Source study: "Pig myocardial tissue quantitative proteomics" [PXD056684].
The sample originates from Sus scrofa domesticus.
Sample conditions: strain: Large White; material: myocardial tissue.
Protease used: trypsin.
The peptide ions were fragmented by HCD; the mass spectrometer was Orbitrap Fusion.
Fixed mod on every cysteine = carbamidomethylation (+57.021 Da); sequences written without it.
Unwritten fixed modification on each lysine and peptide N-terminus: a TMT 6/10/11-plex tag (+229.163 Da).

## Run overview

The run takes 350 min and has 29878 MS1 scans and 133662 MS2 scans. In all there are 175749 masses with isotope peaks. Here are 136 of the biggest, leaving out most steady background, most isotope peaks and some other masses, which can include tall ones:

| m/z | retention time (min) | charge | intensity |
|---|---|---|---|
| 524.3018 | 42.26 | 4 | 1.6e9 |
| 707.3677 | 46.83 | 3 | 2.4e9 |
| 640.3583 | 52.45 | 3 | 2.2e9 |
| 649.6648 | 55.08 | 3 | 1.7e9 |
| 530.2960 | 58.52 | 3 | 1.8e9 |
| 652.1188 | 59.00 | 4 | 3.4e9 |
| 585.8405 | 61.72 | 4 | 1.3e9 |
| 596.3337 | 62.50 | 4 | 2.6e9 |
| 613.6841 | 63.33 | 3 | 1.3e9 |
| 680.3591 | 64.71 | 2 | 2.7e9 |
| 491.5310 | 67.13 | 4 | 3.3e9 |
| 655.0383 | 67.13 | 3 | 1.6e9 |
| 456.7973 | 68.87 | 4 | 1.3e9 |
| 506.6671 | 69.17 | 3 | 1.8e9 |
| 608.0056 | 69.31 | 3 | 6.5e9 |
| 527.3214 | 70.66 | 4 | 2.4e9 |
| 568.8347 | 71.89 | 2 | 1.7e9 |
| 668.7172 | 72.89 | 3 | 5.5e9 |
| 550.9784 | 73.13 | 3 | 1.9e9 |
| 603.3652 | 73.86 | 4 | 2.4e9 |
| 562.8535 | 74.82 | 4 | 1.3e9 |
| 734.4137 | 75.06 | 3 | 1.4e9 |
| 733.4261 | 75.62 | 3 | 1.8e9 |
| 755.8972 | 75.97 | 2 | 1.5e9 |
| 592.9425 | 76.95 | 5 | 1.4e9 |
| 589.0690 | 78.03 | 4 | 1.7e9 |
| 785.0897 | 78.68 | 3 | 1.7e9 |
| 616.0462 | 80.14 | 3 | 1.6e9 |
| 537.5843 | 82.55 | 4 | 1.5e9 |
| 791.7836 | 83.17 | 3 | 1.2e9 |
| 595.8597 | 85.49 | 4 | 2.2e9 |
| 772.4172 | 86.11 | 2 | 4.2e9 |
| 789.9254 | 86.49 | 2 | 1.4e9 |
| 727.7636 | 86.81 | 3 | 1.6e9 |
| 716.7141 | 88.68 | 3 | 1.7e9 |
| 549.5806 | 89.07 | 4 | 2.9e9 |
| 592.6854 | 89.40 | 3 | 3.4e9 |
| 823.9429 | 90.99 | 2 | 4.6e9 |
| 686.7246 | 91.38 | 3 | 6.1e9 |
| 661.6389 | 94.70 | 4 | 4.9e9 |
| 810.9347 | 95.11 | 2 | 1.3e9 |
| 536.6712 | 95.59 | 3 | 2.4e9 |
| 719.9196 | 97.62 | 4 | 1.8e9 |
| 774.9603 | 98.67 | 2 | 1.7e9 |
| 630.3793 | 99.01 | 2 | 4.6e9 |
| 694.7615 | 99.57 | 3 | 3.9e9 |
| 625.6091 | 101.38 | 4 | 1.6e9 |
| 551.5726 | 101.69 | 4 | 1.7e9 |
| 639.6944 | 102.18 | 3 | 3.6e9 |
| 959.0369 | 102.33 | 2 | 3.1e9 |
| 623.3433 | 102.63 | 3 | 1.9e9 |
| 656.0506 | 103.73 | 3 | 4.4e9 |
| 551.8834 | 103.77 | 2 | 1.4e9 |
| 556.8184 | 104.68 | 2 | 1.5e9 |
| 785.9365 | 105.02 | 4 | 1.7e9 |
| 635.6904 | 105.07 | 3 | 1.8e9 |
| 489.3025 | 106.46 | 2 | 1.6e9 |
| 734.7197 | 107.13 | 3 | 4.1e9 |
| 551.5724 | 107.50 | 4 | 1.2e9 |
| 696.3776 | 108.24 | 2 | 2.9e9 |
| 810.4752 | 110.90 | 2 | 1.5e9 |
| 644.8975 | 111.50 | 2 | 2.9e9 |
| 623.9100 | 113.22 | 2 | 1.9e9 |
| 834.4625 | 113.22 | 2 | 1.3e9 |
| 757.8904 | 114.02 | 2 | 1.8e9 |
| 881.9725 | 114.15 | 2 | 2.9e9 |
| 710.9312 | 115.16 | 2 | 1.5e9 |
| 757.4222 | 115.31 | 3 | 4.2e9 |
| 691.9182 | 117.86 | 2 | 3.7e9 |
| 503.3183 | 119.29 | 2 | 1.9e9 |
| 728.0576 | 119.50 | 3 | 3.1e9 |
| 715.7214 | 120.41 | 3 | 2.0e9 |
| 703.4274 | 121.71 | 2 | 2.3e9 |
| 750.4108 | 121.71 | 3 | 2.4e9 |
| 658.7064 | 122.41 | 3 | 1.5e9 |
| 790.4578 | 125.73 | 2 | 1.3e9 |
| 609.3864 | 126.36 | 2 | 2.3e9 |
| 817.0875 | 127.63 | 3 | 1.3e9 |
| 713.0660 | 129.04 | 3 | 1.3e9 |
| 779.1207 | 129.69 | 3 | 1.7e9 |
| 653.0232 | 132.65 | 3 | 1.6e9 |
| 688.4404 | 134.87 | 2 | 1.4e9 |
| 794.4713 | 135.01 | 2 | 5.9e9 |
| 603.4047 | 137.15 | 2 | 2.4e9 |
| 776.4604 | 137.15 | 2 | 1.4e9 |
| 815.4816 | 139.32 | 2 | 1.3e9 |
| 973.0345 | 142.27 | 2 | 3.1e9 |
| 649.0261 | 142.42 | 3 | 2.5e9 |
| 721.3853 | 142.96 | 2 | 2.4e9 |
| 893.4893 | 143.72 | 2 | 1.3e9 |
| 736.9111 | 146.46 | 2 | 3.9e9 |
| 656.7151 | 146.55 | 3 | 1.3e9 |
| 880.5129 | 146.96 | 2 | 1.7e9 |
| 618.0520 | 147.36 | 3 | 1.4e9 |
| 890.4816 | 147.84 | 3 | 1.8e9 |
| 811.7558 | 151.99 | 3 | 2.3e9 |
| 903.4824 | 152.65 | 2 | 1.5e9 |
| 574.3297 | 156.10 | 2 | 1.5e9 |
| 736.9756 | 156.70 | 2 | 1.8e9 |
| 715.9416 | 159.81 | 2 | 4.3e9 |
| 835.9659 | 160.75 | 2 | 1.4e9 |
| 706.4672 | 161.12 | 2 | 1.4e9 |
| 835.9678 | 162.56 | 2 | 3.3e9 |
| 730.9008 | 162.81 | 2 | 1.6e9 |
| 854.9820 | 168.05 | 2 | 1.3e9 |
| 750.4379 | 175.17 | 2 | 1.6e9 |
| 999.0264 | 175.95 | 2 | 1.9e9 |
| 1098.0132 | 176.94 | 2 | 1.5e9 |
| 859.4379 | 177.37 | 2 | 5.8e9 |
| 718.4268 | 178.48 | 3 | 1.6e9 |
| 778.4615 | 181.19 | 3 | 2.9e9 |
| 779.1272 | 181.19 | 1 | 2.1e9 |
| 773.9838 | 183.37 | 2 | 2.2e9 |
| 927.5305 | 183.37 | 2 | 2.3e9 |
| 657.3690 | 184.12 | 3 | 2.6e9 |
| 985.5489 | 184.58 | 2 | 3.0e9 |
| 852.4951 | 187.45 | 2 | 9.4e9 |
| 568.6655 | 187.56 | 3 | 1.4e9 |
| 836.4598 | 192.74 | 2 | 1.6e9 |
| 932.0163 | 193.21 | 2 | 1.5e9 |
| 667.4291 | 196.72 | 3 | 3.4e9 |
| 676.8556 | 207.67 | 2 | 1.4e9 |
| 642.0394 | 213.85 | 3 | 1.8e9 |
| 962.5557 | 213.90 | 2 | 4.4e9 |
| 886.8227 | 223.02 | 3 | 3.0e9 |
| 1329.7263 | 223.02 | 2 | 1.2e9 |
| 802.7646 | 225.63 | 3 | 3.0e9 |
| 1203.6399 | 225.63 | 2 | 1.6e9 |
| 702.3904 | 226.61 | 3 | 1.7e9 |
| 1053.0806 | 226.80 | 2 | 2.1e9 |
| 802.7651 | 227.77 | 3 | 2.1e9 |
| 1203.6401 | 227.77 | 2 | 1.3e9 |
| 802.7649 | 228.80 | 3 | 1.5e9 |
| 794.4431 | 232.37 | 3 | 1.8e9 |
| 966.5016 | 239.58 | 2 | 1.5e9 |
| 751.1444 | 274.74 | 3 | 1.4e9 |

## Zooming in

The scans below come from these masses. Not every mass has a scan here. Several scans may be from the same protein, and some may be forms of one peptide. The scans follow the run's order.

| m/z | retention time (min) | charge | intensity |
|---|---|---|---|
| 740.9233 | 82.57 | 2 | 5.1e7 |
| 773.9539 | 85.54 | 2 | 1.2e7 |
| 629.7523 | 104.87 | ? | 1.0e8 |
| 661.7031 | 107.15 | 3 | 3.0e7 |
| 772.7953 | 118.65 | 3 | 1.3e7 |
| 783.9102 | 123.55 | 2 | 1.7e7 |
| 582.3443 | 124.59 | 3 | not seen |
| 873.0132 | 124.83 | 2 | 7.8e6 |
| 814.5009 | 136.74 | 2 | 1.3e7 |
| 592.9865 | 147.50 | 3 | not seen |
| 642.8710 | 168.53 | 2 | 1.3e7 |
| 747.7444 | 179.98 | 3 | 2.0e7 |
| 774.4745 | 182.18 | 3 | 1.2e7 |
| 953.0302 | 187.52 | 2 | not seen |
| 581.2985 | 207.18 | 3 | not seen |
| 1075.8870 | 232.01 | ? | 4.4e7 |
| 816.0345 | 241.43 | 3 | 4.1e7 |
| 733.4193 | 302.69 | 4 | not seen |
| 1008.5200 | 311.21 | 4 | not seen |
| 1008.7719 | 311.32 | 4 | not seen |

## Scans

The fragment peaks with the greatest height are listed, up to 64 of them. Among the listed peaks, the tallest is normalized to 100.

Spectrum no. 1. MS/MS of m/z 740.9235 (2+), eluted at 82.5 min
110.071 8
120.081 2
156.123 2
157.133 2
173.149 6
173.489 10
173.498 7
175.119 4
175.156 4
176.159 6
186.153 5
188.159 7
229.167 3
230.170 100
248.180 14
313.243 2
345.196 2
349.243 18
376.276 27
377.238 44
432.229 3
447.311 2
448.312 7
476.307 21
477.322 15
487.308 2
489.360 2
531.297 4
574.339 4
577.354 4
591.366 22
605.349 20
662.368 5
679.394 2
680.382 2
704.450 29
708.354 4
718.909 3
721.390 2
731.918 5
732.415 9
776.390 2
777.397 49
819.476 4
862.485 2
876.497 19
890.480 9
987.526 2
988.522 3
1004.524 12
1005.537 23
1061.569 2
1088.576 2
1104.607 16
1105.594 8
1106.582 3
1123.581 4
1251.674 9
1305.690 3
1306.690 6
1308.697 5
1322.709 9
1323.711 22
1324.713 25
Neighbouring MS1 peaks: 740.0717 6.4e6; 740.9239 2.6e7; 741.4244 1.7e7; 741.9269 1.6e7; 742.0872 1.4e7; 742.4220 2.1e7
Candidate: FVEGDINTK - very high, 99%
Annotation:
immonium F 120.081
whole tag 230.170
a1+ 349.243
y1+ 376.276
b1+ 377.238
a2+ 448.312
b2+ 476.307
y2+ 477.322
y3-NH3+ 574.339
a3+ 577.354
y3+ 591.366
b3+ 605.349
b4+ 662.368
y4+ 704.450
precursor-H2O++ 731.918
precursor-NH3++ 732.415
b5+ 777.397
y5+ 819.476
a6+ 862.485
y6+ 876.497
b6+ 890.480
y7-H2O+ 987.526
y7-NH3+ 988.522
b7+ 1004.524
y7+ 1005.537
y8+ 1104.607

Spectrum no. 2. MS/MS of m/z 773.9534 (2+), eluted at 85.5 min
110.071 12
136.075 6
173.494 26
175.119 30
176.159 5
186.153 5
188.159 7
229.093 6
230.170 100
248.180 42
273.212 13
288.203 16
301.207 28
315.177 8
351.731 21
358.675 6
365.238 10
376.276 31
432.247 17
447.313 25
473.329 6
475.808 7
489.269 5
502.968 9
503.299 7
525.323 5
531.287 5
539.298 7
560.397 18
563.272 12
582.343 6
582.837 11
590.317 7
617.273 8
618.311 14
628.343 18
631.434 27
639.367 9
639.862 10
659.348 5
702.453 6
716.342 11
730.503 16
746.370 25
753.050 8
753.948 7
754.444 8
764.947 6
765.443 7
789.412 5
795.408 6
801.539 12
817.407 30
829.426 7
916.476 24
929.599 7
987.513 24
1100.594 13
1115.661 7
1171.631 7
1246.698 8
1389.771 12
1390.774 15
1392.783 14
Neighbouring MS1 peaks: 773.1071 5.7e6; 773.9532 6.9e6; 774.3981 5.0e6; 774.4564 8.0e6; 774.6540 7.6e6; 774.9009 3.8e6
Candidate: AMGEQAVALAK - very high, 99%
Annotation:
whole tag 230.170
a1+ 273.212
b1+ 301.207
y1+ 376.276
b2+ 432.247
y2+ 447.313
b3+ 489.269
y3+ 560.397
a4+ 590.317
b4+ 618.311
y4+ 631.434
y5+ 730.503
b5+ 746.370
precursor-H2O++ 764.947
precursor-NH3++ 765.443
a6+ 789.412
y6+ 801.539
b6+ 817.407
b7+ 916.476
y7+ 929.599
b8+ 987.513
b9+ 1100.594
y9+ 1115.661
b10+ 1171.631
y10+ 1246.698

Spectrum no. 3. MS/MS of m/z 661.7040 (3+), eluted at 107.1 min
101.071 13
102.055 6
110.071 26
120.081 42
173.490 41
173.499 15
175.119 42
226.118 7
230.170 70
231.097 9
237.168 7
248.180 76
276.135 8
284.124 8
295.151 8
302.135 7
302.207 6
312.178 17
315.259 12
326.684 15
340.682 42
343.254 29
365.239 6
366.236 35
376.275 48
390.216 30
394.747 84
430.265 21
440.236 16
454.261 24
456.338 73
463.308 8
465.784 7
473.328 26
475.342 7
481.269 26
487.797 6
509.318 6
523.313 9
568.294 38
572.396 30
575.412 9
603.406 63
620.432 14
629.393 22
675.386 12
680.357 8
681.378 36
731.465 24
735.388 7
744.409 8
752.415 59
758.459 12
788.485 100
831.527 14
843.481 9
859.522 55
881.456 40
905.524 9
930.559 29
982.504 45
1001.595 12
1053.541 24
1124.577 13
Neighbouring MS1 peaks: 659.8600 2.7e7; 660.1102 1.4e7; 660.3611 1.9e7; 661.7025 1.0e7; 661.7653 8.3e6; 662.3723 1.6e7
Candidate: LLFQGAAATEAIQQHR - very high, 99%
Annotation:
immonium Q 101.071
immonium E 102.055
immonium H 110.071
immonium F 120.081
y1+ 175.119
whole tag 230.170
internal-TE 231.097
y4-NH3++ 276.135
internal-ATE-H2O 284.124
y2-NH3+ 295.151
internal-ATE 302.135
y2+ 312.178
a1+ 315.259
b1+ 343.254
y3+ 440.236
b2+ 456.338
y4+ 568.294
a3+ 575.412
b3+ 603.406
y5+ 681.378
b4+ 731.465
y6-NH3+ 735.388
y6+ 752.415
b5+ 788.485
a6+ 831.527
b6+ 859.522
y7+ 881.456
b7+ 930.559
y8+ 982.504
b8+ 1001.595
y9+ 1053.541
y10+ 1124.577
Further peaks fit a co-eluting peptide: SHPEVISVFGEPVK (3+), giving y1+ 376.275, b2+ 454.261, y2+ 475.342, y3+ 572.396, b4+ 680.357, y5+ 758.459, y6+ 905.524

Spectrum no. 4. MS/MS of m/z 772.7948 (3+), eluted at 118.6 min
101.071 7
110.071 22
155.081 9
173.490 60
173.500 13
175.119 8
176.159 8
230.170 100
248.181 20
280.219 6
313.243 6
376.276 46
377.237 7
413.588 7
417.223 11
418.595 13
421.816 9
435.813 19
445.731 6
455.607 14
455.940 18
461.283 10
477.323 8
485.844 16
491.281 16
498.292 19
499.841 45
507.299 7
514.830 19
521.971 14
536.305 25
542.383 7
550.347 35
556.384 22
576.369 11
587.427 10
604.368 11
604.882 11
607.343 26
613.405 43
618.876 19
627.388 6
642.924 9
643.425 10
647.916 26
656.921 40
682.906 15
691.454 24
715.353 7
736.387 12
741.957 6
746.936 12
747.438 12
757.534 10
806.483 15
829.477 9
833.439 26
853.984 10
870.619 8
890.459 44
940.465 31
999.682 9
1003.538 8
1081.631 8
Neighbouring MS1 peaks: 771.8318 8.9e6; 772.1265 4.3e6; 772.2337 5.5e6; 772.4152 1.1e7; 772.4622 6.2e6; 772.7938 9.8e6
Candidate: KLGLQLNSLGPEACK isolated at M+1 - very high, 99%
Annotation:
immonium Q 101.071
whole tag 230.170
y1+ 376.276
y5++ 417.223
b4++ 435.813
y6++ 445.731
b5++ 499.841
y2+ 536.305
b6++ 556.384
b1+ 587.427
y3+ 607.343
b7++ 613.405
b8-H2O++ 647.916
b8++ 656.921
y4+ 736.387
b3+ 757.534
y5+ 833.439
b4+ 870.619
y6+ 890.459
y7+ 1003.538

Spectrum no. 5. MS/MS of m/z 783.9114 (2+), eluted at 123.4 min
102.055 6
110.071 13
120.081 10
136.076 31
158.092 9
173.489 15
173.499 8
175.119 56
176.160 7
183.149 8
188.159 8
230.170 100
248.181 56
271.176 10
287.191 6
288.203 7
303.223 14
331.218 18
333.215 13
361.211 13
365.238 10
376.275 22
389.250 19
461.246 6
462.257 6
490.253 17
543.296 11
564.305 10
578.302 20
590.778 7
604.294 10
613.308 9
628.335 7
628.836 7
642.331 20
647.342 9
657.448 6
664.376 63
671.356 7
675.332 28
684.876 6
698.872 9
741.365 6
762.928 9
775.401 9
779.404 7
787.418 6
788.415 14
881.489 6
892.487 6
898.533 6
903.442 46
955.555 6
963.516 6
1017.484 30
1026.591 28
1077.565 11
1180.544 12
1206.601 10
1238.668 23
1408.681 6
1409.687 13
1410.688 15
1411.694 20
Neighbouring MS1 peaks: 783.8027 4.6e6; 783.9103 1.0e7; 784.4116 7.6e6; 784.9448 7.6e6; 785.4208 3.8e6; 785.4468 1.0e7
Candidate: MENALDNYVIR - very high, 99%
Annotation:
immonium E 102.055
immonium Y 136.076
y1-NH3+ 158.092
y1+ 175.119
whole tag 230.170
y2-NH3+ 271.176
y2+ 288.203
a1+ 333.215
b1+ 361.211
a2+ 462.257
b2+ 490.253
b3+ 604.294
y5+ 664.376
b4+ 675.332
precursor-NH3++ 775.401
y6+ 779.404
b5+ 788.415
y7+ 892.487
b6+ 903.442
y8+ 963.516
b7+ 1017.484
y9+ 1077.565
b8+ 1180.544
y10+ 1206.601

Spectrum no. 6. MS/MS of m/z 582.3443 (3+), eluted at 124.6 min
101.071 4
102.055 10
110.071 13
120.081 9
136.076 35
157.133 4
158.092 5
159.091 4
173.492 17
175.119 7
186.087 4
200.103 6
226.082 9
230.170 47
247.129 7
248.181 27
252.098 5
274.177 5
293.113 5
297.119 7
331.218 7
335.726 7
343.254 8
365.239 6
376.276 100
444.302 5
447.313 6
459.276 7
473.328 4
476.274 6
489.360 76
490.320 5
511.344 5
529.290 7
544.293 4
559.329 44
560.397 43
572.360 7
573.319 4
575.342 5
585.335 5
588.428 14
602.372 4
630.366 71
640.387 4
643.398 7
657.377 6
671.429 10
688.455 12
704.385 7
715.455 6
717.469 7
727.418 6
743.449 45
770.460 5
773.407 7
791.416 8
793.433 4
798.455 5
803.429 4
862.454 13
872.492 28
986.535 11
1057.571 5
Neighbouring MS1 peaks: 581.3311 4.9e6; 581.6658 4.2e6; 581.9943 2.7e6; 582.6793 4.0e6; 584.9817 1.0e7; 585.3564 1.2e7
Candidate: TLDALENAQAIK - very high, 99%
Annotation:
immonium Q 101.071
immonium E 102.055
internal-NA-CO 158.092
internal-NA 186.087
internal-AQ 200.103
whole tag 230.170
b1+ 331.218
y1+ 376.276
b2+ 444.302
y2+ 489.360
b3+ 559.329
y3+ 560.397
y9-NH3++ 585.335
a4+ 602.372
b4+ 630.366
y4-NH3+ 671.429
y4+ 688.455
a5+ 715.455
b5+ 743.449
b6+ 872.492
b7+ 986.535
b8+ 1057.571

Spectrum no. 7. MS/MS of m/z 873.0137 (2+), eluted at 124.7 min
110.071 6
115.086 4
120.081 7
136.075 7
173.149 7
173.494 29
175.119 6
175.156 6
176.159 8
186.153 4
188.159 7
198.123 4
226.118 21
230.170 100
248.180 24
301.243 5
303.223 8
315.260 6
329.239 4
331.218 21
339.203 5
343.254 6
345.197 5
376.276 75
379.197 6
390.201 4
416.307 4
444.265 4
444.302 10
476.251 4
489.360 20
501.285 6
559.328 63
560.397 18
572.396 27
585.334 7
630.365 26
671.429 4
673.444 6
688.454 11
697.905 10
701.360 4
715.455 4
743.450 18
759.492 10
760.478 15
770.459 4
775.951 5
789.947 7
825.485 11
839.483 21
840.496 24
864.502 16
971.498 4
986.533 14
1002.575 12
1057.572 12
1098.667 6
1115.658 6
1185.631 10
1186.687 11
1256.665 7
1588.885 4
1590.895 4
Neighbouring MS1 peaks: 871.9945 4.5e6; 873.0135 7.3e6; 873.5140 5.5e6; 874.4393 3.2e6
Same neutral mass as scan 6, at another charge and at about the same time. The peaks in common include that scan's b4+, b5+, b7+, b8+, y1+, y2+, y3+ and y4+.
Candidate: TLDALENAQAIK - very high, 99%
Annotation:
whole tag 230.170
a1+ 303.223
b1+ 331.218
y1+ 376.276
a2+ 416.307
b2+ 444.302
y2+ 489.360
b3+ 559.328
y3+ 560.397
y9-NH3++ 585.334
b4+ 630.365
y4-NH3+ 671.429
y4+ 688.454
a5+ 715.455
b5+ 743.450
y5+ 759.492
precursor-NH3++ 864.502
b7+ 986.533
y7+ 1002.575
b8+ 1057.572
y8+ 1115.658
b9+ 1185.631
b10+ 1256.665

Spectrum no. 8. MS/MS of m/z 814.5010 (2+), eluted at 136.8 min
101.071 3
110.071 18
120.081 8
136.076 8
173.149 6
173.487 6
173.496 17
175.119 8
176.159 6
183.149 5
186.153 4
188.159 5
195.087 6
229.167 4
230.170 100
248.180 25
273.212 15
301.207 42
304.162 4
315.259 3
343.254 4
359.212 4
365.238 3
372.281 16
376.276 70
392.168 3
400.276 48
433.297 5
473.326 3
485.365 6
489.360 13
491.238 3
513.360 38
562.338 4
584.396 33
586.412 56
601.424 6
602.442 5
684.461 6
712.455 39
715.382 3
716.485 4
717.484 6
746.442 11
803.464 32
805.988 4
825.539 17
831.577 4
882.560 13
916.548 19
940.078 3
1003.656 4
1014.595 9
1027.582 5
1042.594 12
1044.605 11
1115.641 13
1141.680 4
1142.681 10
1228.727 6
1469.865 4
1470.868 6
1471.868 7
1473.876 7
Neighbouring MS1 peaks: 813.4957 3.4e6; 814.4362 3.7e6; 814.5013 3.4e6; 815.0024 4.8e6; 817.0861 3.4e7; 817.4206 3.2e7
Candidate: AVLAQLGCPIK - very high, 99%
Annotation:
immonium Q 101.071
whole tag 230.170
a1+ 273.212
b1+ 301.207
a2+ 372.281
y1+ 376.276
b2+ 400.276
a3+ 485.365
y2+ 489.360
b3+ 513.360
b4+ 584.396
y3+ 586.412
a5+ 684.461
b5+ 712.455
y4+ 746.442
y5+ 803.464
precursor-NH3++ 805.988
b6+ 825.539
b7+ 882.560
y6+ 916.548
a8+ 1014.595
y7-NH3+ 1027.582
b8+ 1042.594
y7+ 1044.605
y8+ 1115.641
y9+ 1228.727

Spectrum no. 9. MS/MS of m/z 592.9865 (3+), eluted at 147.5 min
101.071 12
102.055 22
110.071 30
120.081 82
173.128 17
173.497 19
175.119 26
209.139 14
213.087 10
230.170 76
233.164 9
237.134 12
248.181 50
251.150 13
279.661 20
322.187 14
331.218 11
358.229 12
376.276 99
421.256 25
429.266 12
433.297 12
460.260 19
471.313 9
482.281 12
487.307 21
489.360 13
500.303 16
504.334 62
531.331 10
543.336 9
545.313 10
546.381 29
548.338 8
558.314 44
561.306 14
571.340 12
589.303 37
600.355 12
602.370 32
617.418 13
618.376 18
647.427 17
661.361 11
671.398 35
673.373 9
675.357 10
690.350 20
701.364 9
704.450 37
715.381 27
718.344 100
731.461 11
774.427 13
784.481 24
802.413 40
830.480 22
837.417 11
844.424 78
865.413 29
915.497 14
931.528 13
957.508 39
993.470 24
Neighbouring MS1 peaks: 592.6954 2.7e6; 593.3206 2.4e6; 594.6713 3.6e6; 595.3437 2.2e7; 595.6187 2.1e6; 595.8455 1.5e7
Candidate: TEEEFQLLHVFR - very high, 99%
Annotation:
immonium Q 101.071
immonium E 102.055
immonium H 110.071
immonium F 120.081
y1+ 175.119
whole tag 230.170
y4++ 279.661
y2+ 322.187
b1+ 331.218
y3+ 421.256
b2+ 460.260
y4+ 558.314
a3+ 561.306
b3+ 589.303
y5+ 671.398
a4+ 690.350
b4+ 718.344
y6+ 784.481
a5+ 837.417
b5+ 865.413
b6+ 993.470

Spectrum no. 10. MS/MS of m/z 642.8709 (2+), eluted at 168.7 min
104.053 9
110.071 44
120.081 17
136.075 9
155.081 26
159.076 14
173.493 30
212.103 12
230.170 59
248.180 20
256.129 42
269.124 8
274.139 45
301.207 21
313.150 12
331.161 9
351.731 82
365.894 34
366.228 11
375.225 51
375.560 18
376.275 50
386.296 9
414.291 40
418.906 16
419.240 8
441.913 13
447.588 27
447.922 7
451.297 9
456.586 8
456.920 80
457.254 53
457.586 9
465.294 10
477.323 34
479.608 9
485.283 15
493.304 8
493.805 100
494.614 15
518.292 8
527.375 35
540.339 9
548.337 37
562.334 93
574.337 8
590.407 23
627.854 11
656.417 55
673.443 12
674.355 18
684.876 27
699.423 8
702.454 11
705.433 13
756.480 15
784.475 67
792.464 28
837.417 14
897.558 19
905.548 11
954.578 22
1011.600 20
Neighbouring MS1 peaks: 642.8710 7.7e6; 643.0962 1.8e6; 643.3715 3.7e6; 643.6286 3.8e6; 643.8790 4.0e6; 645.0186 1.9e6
Candidate: ALLEQLGGPGT - very high, 99%
Annotation:
y2-H2O+ 159.076
internal-GGP 212.103
whole tag 230.170
y3-H2O+ 256.129
internal-GGPG 269.124
y3+ 274.139
b1+ 301.207
y4-H2O+ 313.150
y4+ 331.161
a2+ 386.296
b2+ 414.291
b3+ 527.375
b4+ 656.417
a5+ 756.480
b5+ 784.475
b6+ 897.558
b7+ 954.578
b8+ 1011.600

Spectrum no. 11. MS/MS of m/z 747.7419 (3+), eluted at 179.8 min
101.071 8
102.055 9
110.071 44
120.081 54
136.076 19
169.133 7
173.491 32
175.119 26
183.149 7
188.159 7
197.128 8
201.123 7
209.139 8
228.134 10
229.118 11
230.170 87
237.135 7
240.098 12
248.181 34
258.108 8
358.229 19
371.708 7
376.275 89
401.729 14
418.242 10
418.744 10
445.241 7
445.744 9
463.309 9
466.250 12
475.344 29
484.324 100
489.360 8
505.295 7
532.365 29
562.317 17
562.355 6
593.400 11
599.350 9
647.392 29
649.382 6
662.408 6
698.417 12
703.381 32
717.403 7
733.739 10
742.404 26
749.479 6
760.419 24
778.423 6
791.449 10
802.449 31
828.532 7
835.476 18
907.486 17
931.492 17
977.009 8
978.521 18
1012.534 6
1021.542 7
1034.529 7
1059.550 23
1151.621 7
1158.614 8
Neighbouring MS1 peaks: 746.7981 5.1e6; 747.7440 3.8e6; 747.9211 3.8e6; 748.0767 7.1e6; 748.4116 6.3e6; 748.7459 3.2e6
Candidate: QFGPTFALDTVHVDPVIR - very high, 99%
Annotation:
immonium Q 101.071
immonium H 110.071
immonium F 120.081
y1+ 175.119
whole tag 230.170
b1+ 358.229
y7++ 418.242
y7++ iso1 418.744
y4+ 484.324
b2+ 505.295
b3+ 562.317
y5+ 599.350
y6+ 698.417
b5-H2O+ 742.404
b5+ 760.419
y7+ 835.476
b6+ 907.486
b7+ 978.521

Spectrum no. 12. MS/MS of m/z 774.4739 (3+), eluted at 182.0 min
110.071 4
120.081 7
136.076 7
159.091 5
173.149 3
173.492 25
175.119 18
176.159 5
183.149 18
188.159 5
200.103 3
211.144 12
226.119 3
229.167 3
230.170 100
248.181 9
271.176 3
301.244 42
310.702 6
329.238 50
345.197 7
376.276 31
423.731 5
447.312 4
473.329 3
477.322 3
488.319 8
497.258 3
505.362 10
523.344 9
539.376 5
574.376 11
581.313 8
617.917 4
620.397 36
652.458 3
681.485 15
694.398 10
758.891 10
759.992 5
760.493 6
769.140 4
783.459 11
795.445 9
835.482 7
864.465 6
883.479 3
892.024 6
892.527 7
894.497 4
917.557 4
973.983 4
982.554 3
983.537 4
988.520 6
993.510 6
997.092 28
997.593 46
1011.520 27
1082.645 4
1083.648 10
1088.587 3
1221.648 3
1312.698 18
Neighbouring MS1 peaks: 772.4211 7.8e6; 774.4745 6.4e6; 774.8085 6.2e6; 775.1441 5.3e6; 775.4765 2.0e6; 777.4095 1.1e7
Candidate: VPIIKPQVANWELSIR - very high, 99%
Annotation:
immonium W 159.091
y1+ 175.119
whole tag 230.170
y2-NH3+ 271.176
a1+ 301.244
b1+ 329.238
y4+ 488.319
b5++ 505.362
b3+ 539.376
b7++ 617.917
b4+ 652.458
internal-PIIK 681.485
b10++ 759.992
b10++ iso1 760.493
y12++ 835.482
y13++ 892.024
y13++ iso1 892.527
b12++ 917.557
y8+ 988.520
y15++ 997.092
y15++ iso1 997.593
y11+ 1312.698

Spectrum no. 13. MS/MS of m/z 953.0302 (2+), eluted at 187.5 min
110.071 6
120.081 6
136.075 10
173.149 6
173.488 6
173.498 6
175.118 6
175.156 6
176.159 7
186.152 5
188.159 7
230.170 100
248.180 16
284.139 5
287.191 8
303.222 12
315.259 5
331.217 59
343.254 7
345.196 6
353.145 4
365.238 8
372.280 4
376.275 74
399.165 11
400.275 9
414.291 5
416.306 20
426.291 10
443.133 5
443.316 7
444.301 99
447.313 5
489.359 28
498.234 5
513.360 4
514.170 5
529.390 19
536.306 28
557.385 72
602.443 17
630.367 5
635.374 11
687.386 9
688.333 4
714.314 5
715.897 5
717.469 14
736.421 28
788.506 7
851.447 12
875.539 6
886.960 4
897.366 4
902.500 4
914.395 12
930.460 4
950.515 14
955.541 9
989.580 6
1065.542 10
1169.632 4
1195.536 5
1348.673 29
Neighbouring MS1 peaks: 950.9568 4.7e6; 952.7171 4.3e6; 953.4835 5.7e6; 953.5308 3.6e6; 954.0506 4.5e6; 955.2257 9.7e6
Candidate: TIIPWDVDTVCK - very high, 99%
Annotation:
whole tag 230.170
internal-PW 284.139
a1+ 303.222
b1+ 331.217
y1+ 376.275
internal-PWD 399.165
a2+ 416.306
b2-H2O+ 426.291
b2+ 444.301
internal-PWDV 498.234
a3+ 529.390
y2+ 536.306
b3+ 557.385
y3+ 635.374
y4+ 736.421
y5+ 851.447
y6+ 950.515
b6+ 955.541
y7+ 1065.542
b8+ 1169.632
y9+ 1348.673

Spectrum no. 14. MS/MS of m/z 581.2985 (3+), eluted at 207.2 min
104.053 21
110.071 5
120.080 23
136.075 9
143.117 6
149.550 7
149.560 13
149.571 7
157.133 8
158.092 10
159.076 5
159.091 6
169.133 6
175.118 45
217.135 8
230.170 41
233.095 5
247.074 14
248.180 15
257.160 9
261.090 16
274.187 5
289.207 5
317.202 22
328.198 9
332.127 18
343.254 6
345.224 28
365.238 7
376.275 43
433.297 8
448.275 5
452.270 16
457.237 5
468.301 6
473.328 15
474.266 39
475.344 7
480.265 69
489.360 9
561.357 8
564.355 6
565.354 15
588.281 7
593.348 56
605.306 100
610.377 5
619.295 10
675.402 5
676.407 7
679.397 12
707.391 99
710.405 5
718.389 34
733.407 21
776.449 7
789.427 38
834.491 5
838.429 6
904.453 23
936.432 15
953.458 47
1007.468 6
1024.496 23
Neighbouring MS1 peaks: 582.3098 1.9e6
Candidate: SYLNMDAIMEAVR - very high, 99%
Annotation:
immonium M 104.053
immonium Y 136.075
y1-NH3+ 158.092
y1+ 175.118
whole tag 230.170
internal-ME-CO 233.095
internal-MD 247.074
y2-NH3+ 257.160
internal-ME 261.090
y2+ 274.187
a1+ 289.207
b1+ 317.202
y3-NH3+ 328.198
internal-MEA 332.127
y3+ 345.224
a2+ 452.270
y4-NH3+ 457.237
y4+ 474.266
b2+ 480.265
a3+ 565.354
y5-NH3+ 588.281
b3+ 593.348
y5+ 605.306
a4+ 679.397
b4+ 707.391
y6+ 718.389
y7+ 789.427
b5+ 838.429
y8+ 904.453
b6-NH3+ 936.432
b6+ 953.458
b7-NH3+ 1007.468
b7+ 1024.496

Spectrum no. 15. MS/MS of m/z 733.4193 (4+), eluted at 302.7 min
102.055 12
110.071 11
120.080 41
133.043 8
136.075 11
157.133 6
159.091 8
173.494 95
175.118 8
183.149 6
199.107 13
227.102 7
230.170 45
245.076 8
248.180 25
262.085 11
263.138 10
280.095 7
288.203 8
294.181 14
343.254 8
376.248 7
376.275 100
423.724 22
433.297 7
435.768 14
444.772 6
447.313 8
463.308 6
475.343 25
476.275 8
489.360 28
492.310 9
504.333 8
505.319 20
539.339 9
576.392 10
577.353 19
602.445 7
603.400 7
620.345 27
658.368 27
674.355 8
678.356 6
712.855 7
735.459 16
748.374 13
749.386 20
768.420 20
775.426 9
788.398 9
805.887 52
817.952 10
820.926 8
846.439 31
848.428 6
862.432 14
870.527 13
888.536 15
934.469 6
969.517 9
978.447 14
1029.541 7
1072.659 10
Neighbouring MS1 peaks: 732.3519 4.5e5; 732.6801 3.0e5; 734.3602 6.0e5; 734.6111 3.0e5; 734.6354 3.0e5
Candidate: LSNNPLTAAGVALLM(+15.99)EGLAGNTSLK isolated at M+1 - low, 40%; else LSNNP(+15.99)LTAAGVALLMEGLAGNTSLK isolated at M+1 - very low, 10%; else another sequence or form - low, 50%
The fragments leave the site open.
Annotation for the leading candidate:
immonium E 102.055
whole tag 230.170
b1+ 343.254
y1+ 376.275
y2+ 489.360
y3+ 576.392
b4+ 658.368
y11-H2O++ 674.355

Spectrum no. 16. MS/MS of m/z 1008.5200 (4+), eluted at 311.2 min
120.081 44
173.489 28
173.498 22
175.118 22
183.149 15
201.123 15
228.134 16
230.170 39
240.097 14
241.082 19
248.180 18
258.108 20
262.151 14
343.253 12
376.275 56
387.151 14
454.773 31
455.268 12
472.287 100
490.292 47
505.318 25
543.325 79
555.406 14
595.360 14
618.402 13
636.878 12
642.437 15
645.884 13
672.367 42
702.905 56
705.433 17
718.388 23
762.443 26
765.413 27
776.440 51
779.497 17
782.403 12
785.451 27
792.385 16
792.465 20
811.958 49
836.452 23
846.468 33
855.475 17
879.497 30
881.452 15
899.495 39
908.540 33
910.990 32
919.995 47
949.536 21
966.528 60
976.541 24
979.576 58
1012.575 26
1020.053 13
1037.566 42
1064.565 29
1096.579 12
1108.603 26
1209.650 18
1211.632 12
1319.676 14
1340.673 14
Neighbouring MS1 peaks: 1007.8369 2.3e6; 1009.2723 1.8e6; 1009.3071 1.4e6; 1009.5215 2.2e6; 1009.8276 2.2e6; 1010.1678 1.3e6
Candidate: LLVSHEAPLTGGFASEISSTVQEECFLNLEAPISR - very high, 99%
Annotation:
immonium F 120.081
y1+ 175.118
internal-IS 201.123
y4-NH3++ 228.134
whole tag 230.170
internal-QE-H2O 240.097
internal-QE 258.108
y2+ 262.151
b1+ 343.253
internal-QEE 387.151
b6++ 454.773
y4+ 472.287
b7++ 490.292
y5+ 543.325
b3+ 555.406
b9++ 595.360
b10-H2O++ 636.878
b4+ 642.437
b10++ 645.884
y6+ 672.367
b12++ 702.905
b13++ 776.440
b5+ 779.497
y7+ 785.451
b14++ 811.958
b15-H2O++ 846.468
b15++ 855.475
y8+ 899.495
b6+ 908.540
b16-H2O++ 910.990
b16++ 919.995
b17++ 976.541
b7+ 979.576
y9+ 1012.575
b18++ 1020.053
y11+ 1319.676
Further peaks fit a co-eluting peptide: YFAGNLASGGAAGATSLCFVYPLDFAR (3+), giving y6+ 718.388, b5+ 782.403, y7+ 881.452, b7+ 966.528

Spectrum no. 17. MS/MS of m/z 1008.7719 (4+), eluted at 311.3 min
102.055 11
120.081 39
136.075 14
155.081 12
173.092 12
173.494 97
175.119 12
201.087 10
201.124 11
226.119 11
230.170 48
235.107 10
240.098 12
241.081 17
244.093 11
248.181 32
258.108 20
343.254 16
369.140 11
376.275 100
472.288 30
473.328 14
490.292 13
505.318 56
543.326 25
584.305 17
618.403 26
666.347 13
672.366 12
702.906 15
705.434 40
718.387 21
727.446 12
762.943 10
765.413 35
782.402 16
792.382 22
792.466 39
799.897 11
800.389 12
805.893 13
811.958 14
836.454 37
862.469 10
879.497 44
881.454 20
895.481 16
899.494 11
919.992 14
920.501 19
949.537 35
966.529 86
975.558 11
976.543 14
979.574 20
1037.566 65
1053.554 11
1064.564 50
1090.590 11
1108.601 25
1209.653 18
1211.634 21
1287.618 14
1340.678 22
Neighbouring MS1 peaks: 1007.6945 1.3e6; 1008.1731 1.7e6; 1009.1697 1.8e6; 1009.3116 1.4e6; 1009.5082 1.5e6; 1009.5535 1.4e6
Candidate: LLVSHEAPLTGGFASEISSTVQEECFLNLEAPISR isolated at M+1 - high, 90%
Annotation:
immonium E 102.055
immonium F 120.081
y1+ 175.119
whole tag 230.170
b1+ 343.254
y4+ 472.288
b7++ 490.292
y5+ 543.326
y6+ 672.366
b12++ 702.906
b14++ 811.958
y8+ 899.494
b16++ 919.992
b16++ iso1 920.501
b17++ 976.543
b7+ 979.574

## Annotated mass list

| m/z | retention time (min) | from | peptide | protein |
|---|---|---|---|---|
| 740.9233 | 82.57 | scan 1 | FVEGDINTK | PCCA |
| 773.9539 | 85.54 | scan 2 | AMGEQAVALAK | PCCA |
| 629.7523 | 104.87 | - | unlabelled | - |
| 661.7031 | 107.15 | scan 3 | LLFQGAAATEAIQQHR | NLR family member X1 (A0A480X387) |
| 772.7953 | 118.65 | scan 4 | KLGLQLNSLGPEACK isolated at M+1 | NLR family member X1 (A0A480X387) |
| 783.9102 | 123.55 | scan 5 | MENALDNYVIR | PCCA |
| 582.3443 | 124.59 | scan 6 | TLDALENAQAIK | NLR family member X1 (A0A480X387) |
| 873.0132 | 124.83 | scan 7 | TLDALENAQAIK | NLR family member X1 (A0A480X387) |
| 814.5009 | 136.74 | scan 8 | AVLAQLGCPIK | NLR family member X1 (A0A480X387) |
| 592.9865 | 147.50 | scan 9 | TEEEFQLLHVFR | NLR family member X1 (A0A480X387) |
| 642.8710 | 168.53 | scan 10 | ALLEQLGGPGT | NLR family member X1 (A0A480X387) |
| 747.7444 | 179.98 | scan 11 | QFGPTFALDTVHVDPVIR | NLR family member X1 (A0A480X387) |
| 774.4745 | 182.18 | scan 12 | VPIIKPQVANWELSIR | PCCA |
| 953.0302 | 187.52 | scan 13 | TIIPWDVDTVCK | BCKDHB |
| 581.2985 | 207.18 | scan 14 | SYLNMDAIMEAVR | PCCA |
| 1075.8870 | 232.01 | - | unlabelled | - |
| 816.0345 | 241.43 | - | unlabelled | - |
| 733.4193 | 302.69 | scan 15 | LSNNPLTAAGVALLM(+15.99)EGLAGNTSLK isolated at M+1 (only a guess) | NLR family member X1 (A0A480X387), if the peptide is right |
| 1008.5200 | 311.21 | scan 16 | LLVSHEAPLTGGFASEISSTVQEECFLNLEAPISR | BCKDHB |
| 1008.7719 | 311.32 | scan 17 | LLVSHEAPLTGGFASEISSTVQEECFLNLEAPISR isolated at M+1 | BCKDHB |

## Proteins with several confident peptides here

- Scans 1, 2, 5, 12 and 14: 5 peptides of Propionyl-CoA carboxylase alpha chain, mitochondrial (PCCA, P0DTA4). These scans cover residues 120-132, 315-325, 466-476, 494-502 and 551-566 of its 730 residues.
- Scans 3, 4, 6, 7, 8, 9, 10 and 11: 7 peptides of NLR family member X1 (A0A480X387). These scans cover residues 68-83, 99-116, 459-470, 637-659, 754-768 and 965-975 of its 975 residues. Scan 15 may belong here too.
- Scans 13, 16 and 17: 2 peptides of 2-oxoisovalerate dehydrogenase subunit beta, mitochondrial (BCKDHB, A0A4X1V4D8). These scans cover residues 310-321 and 329-363 of its 396 residues.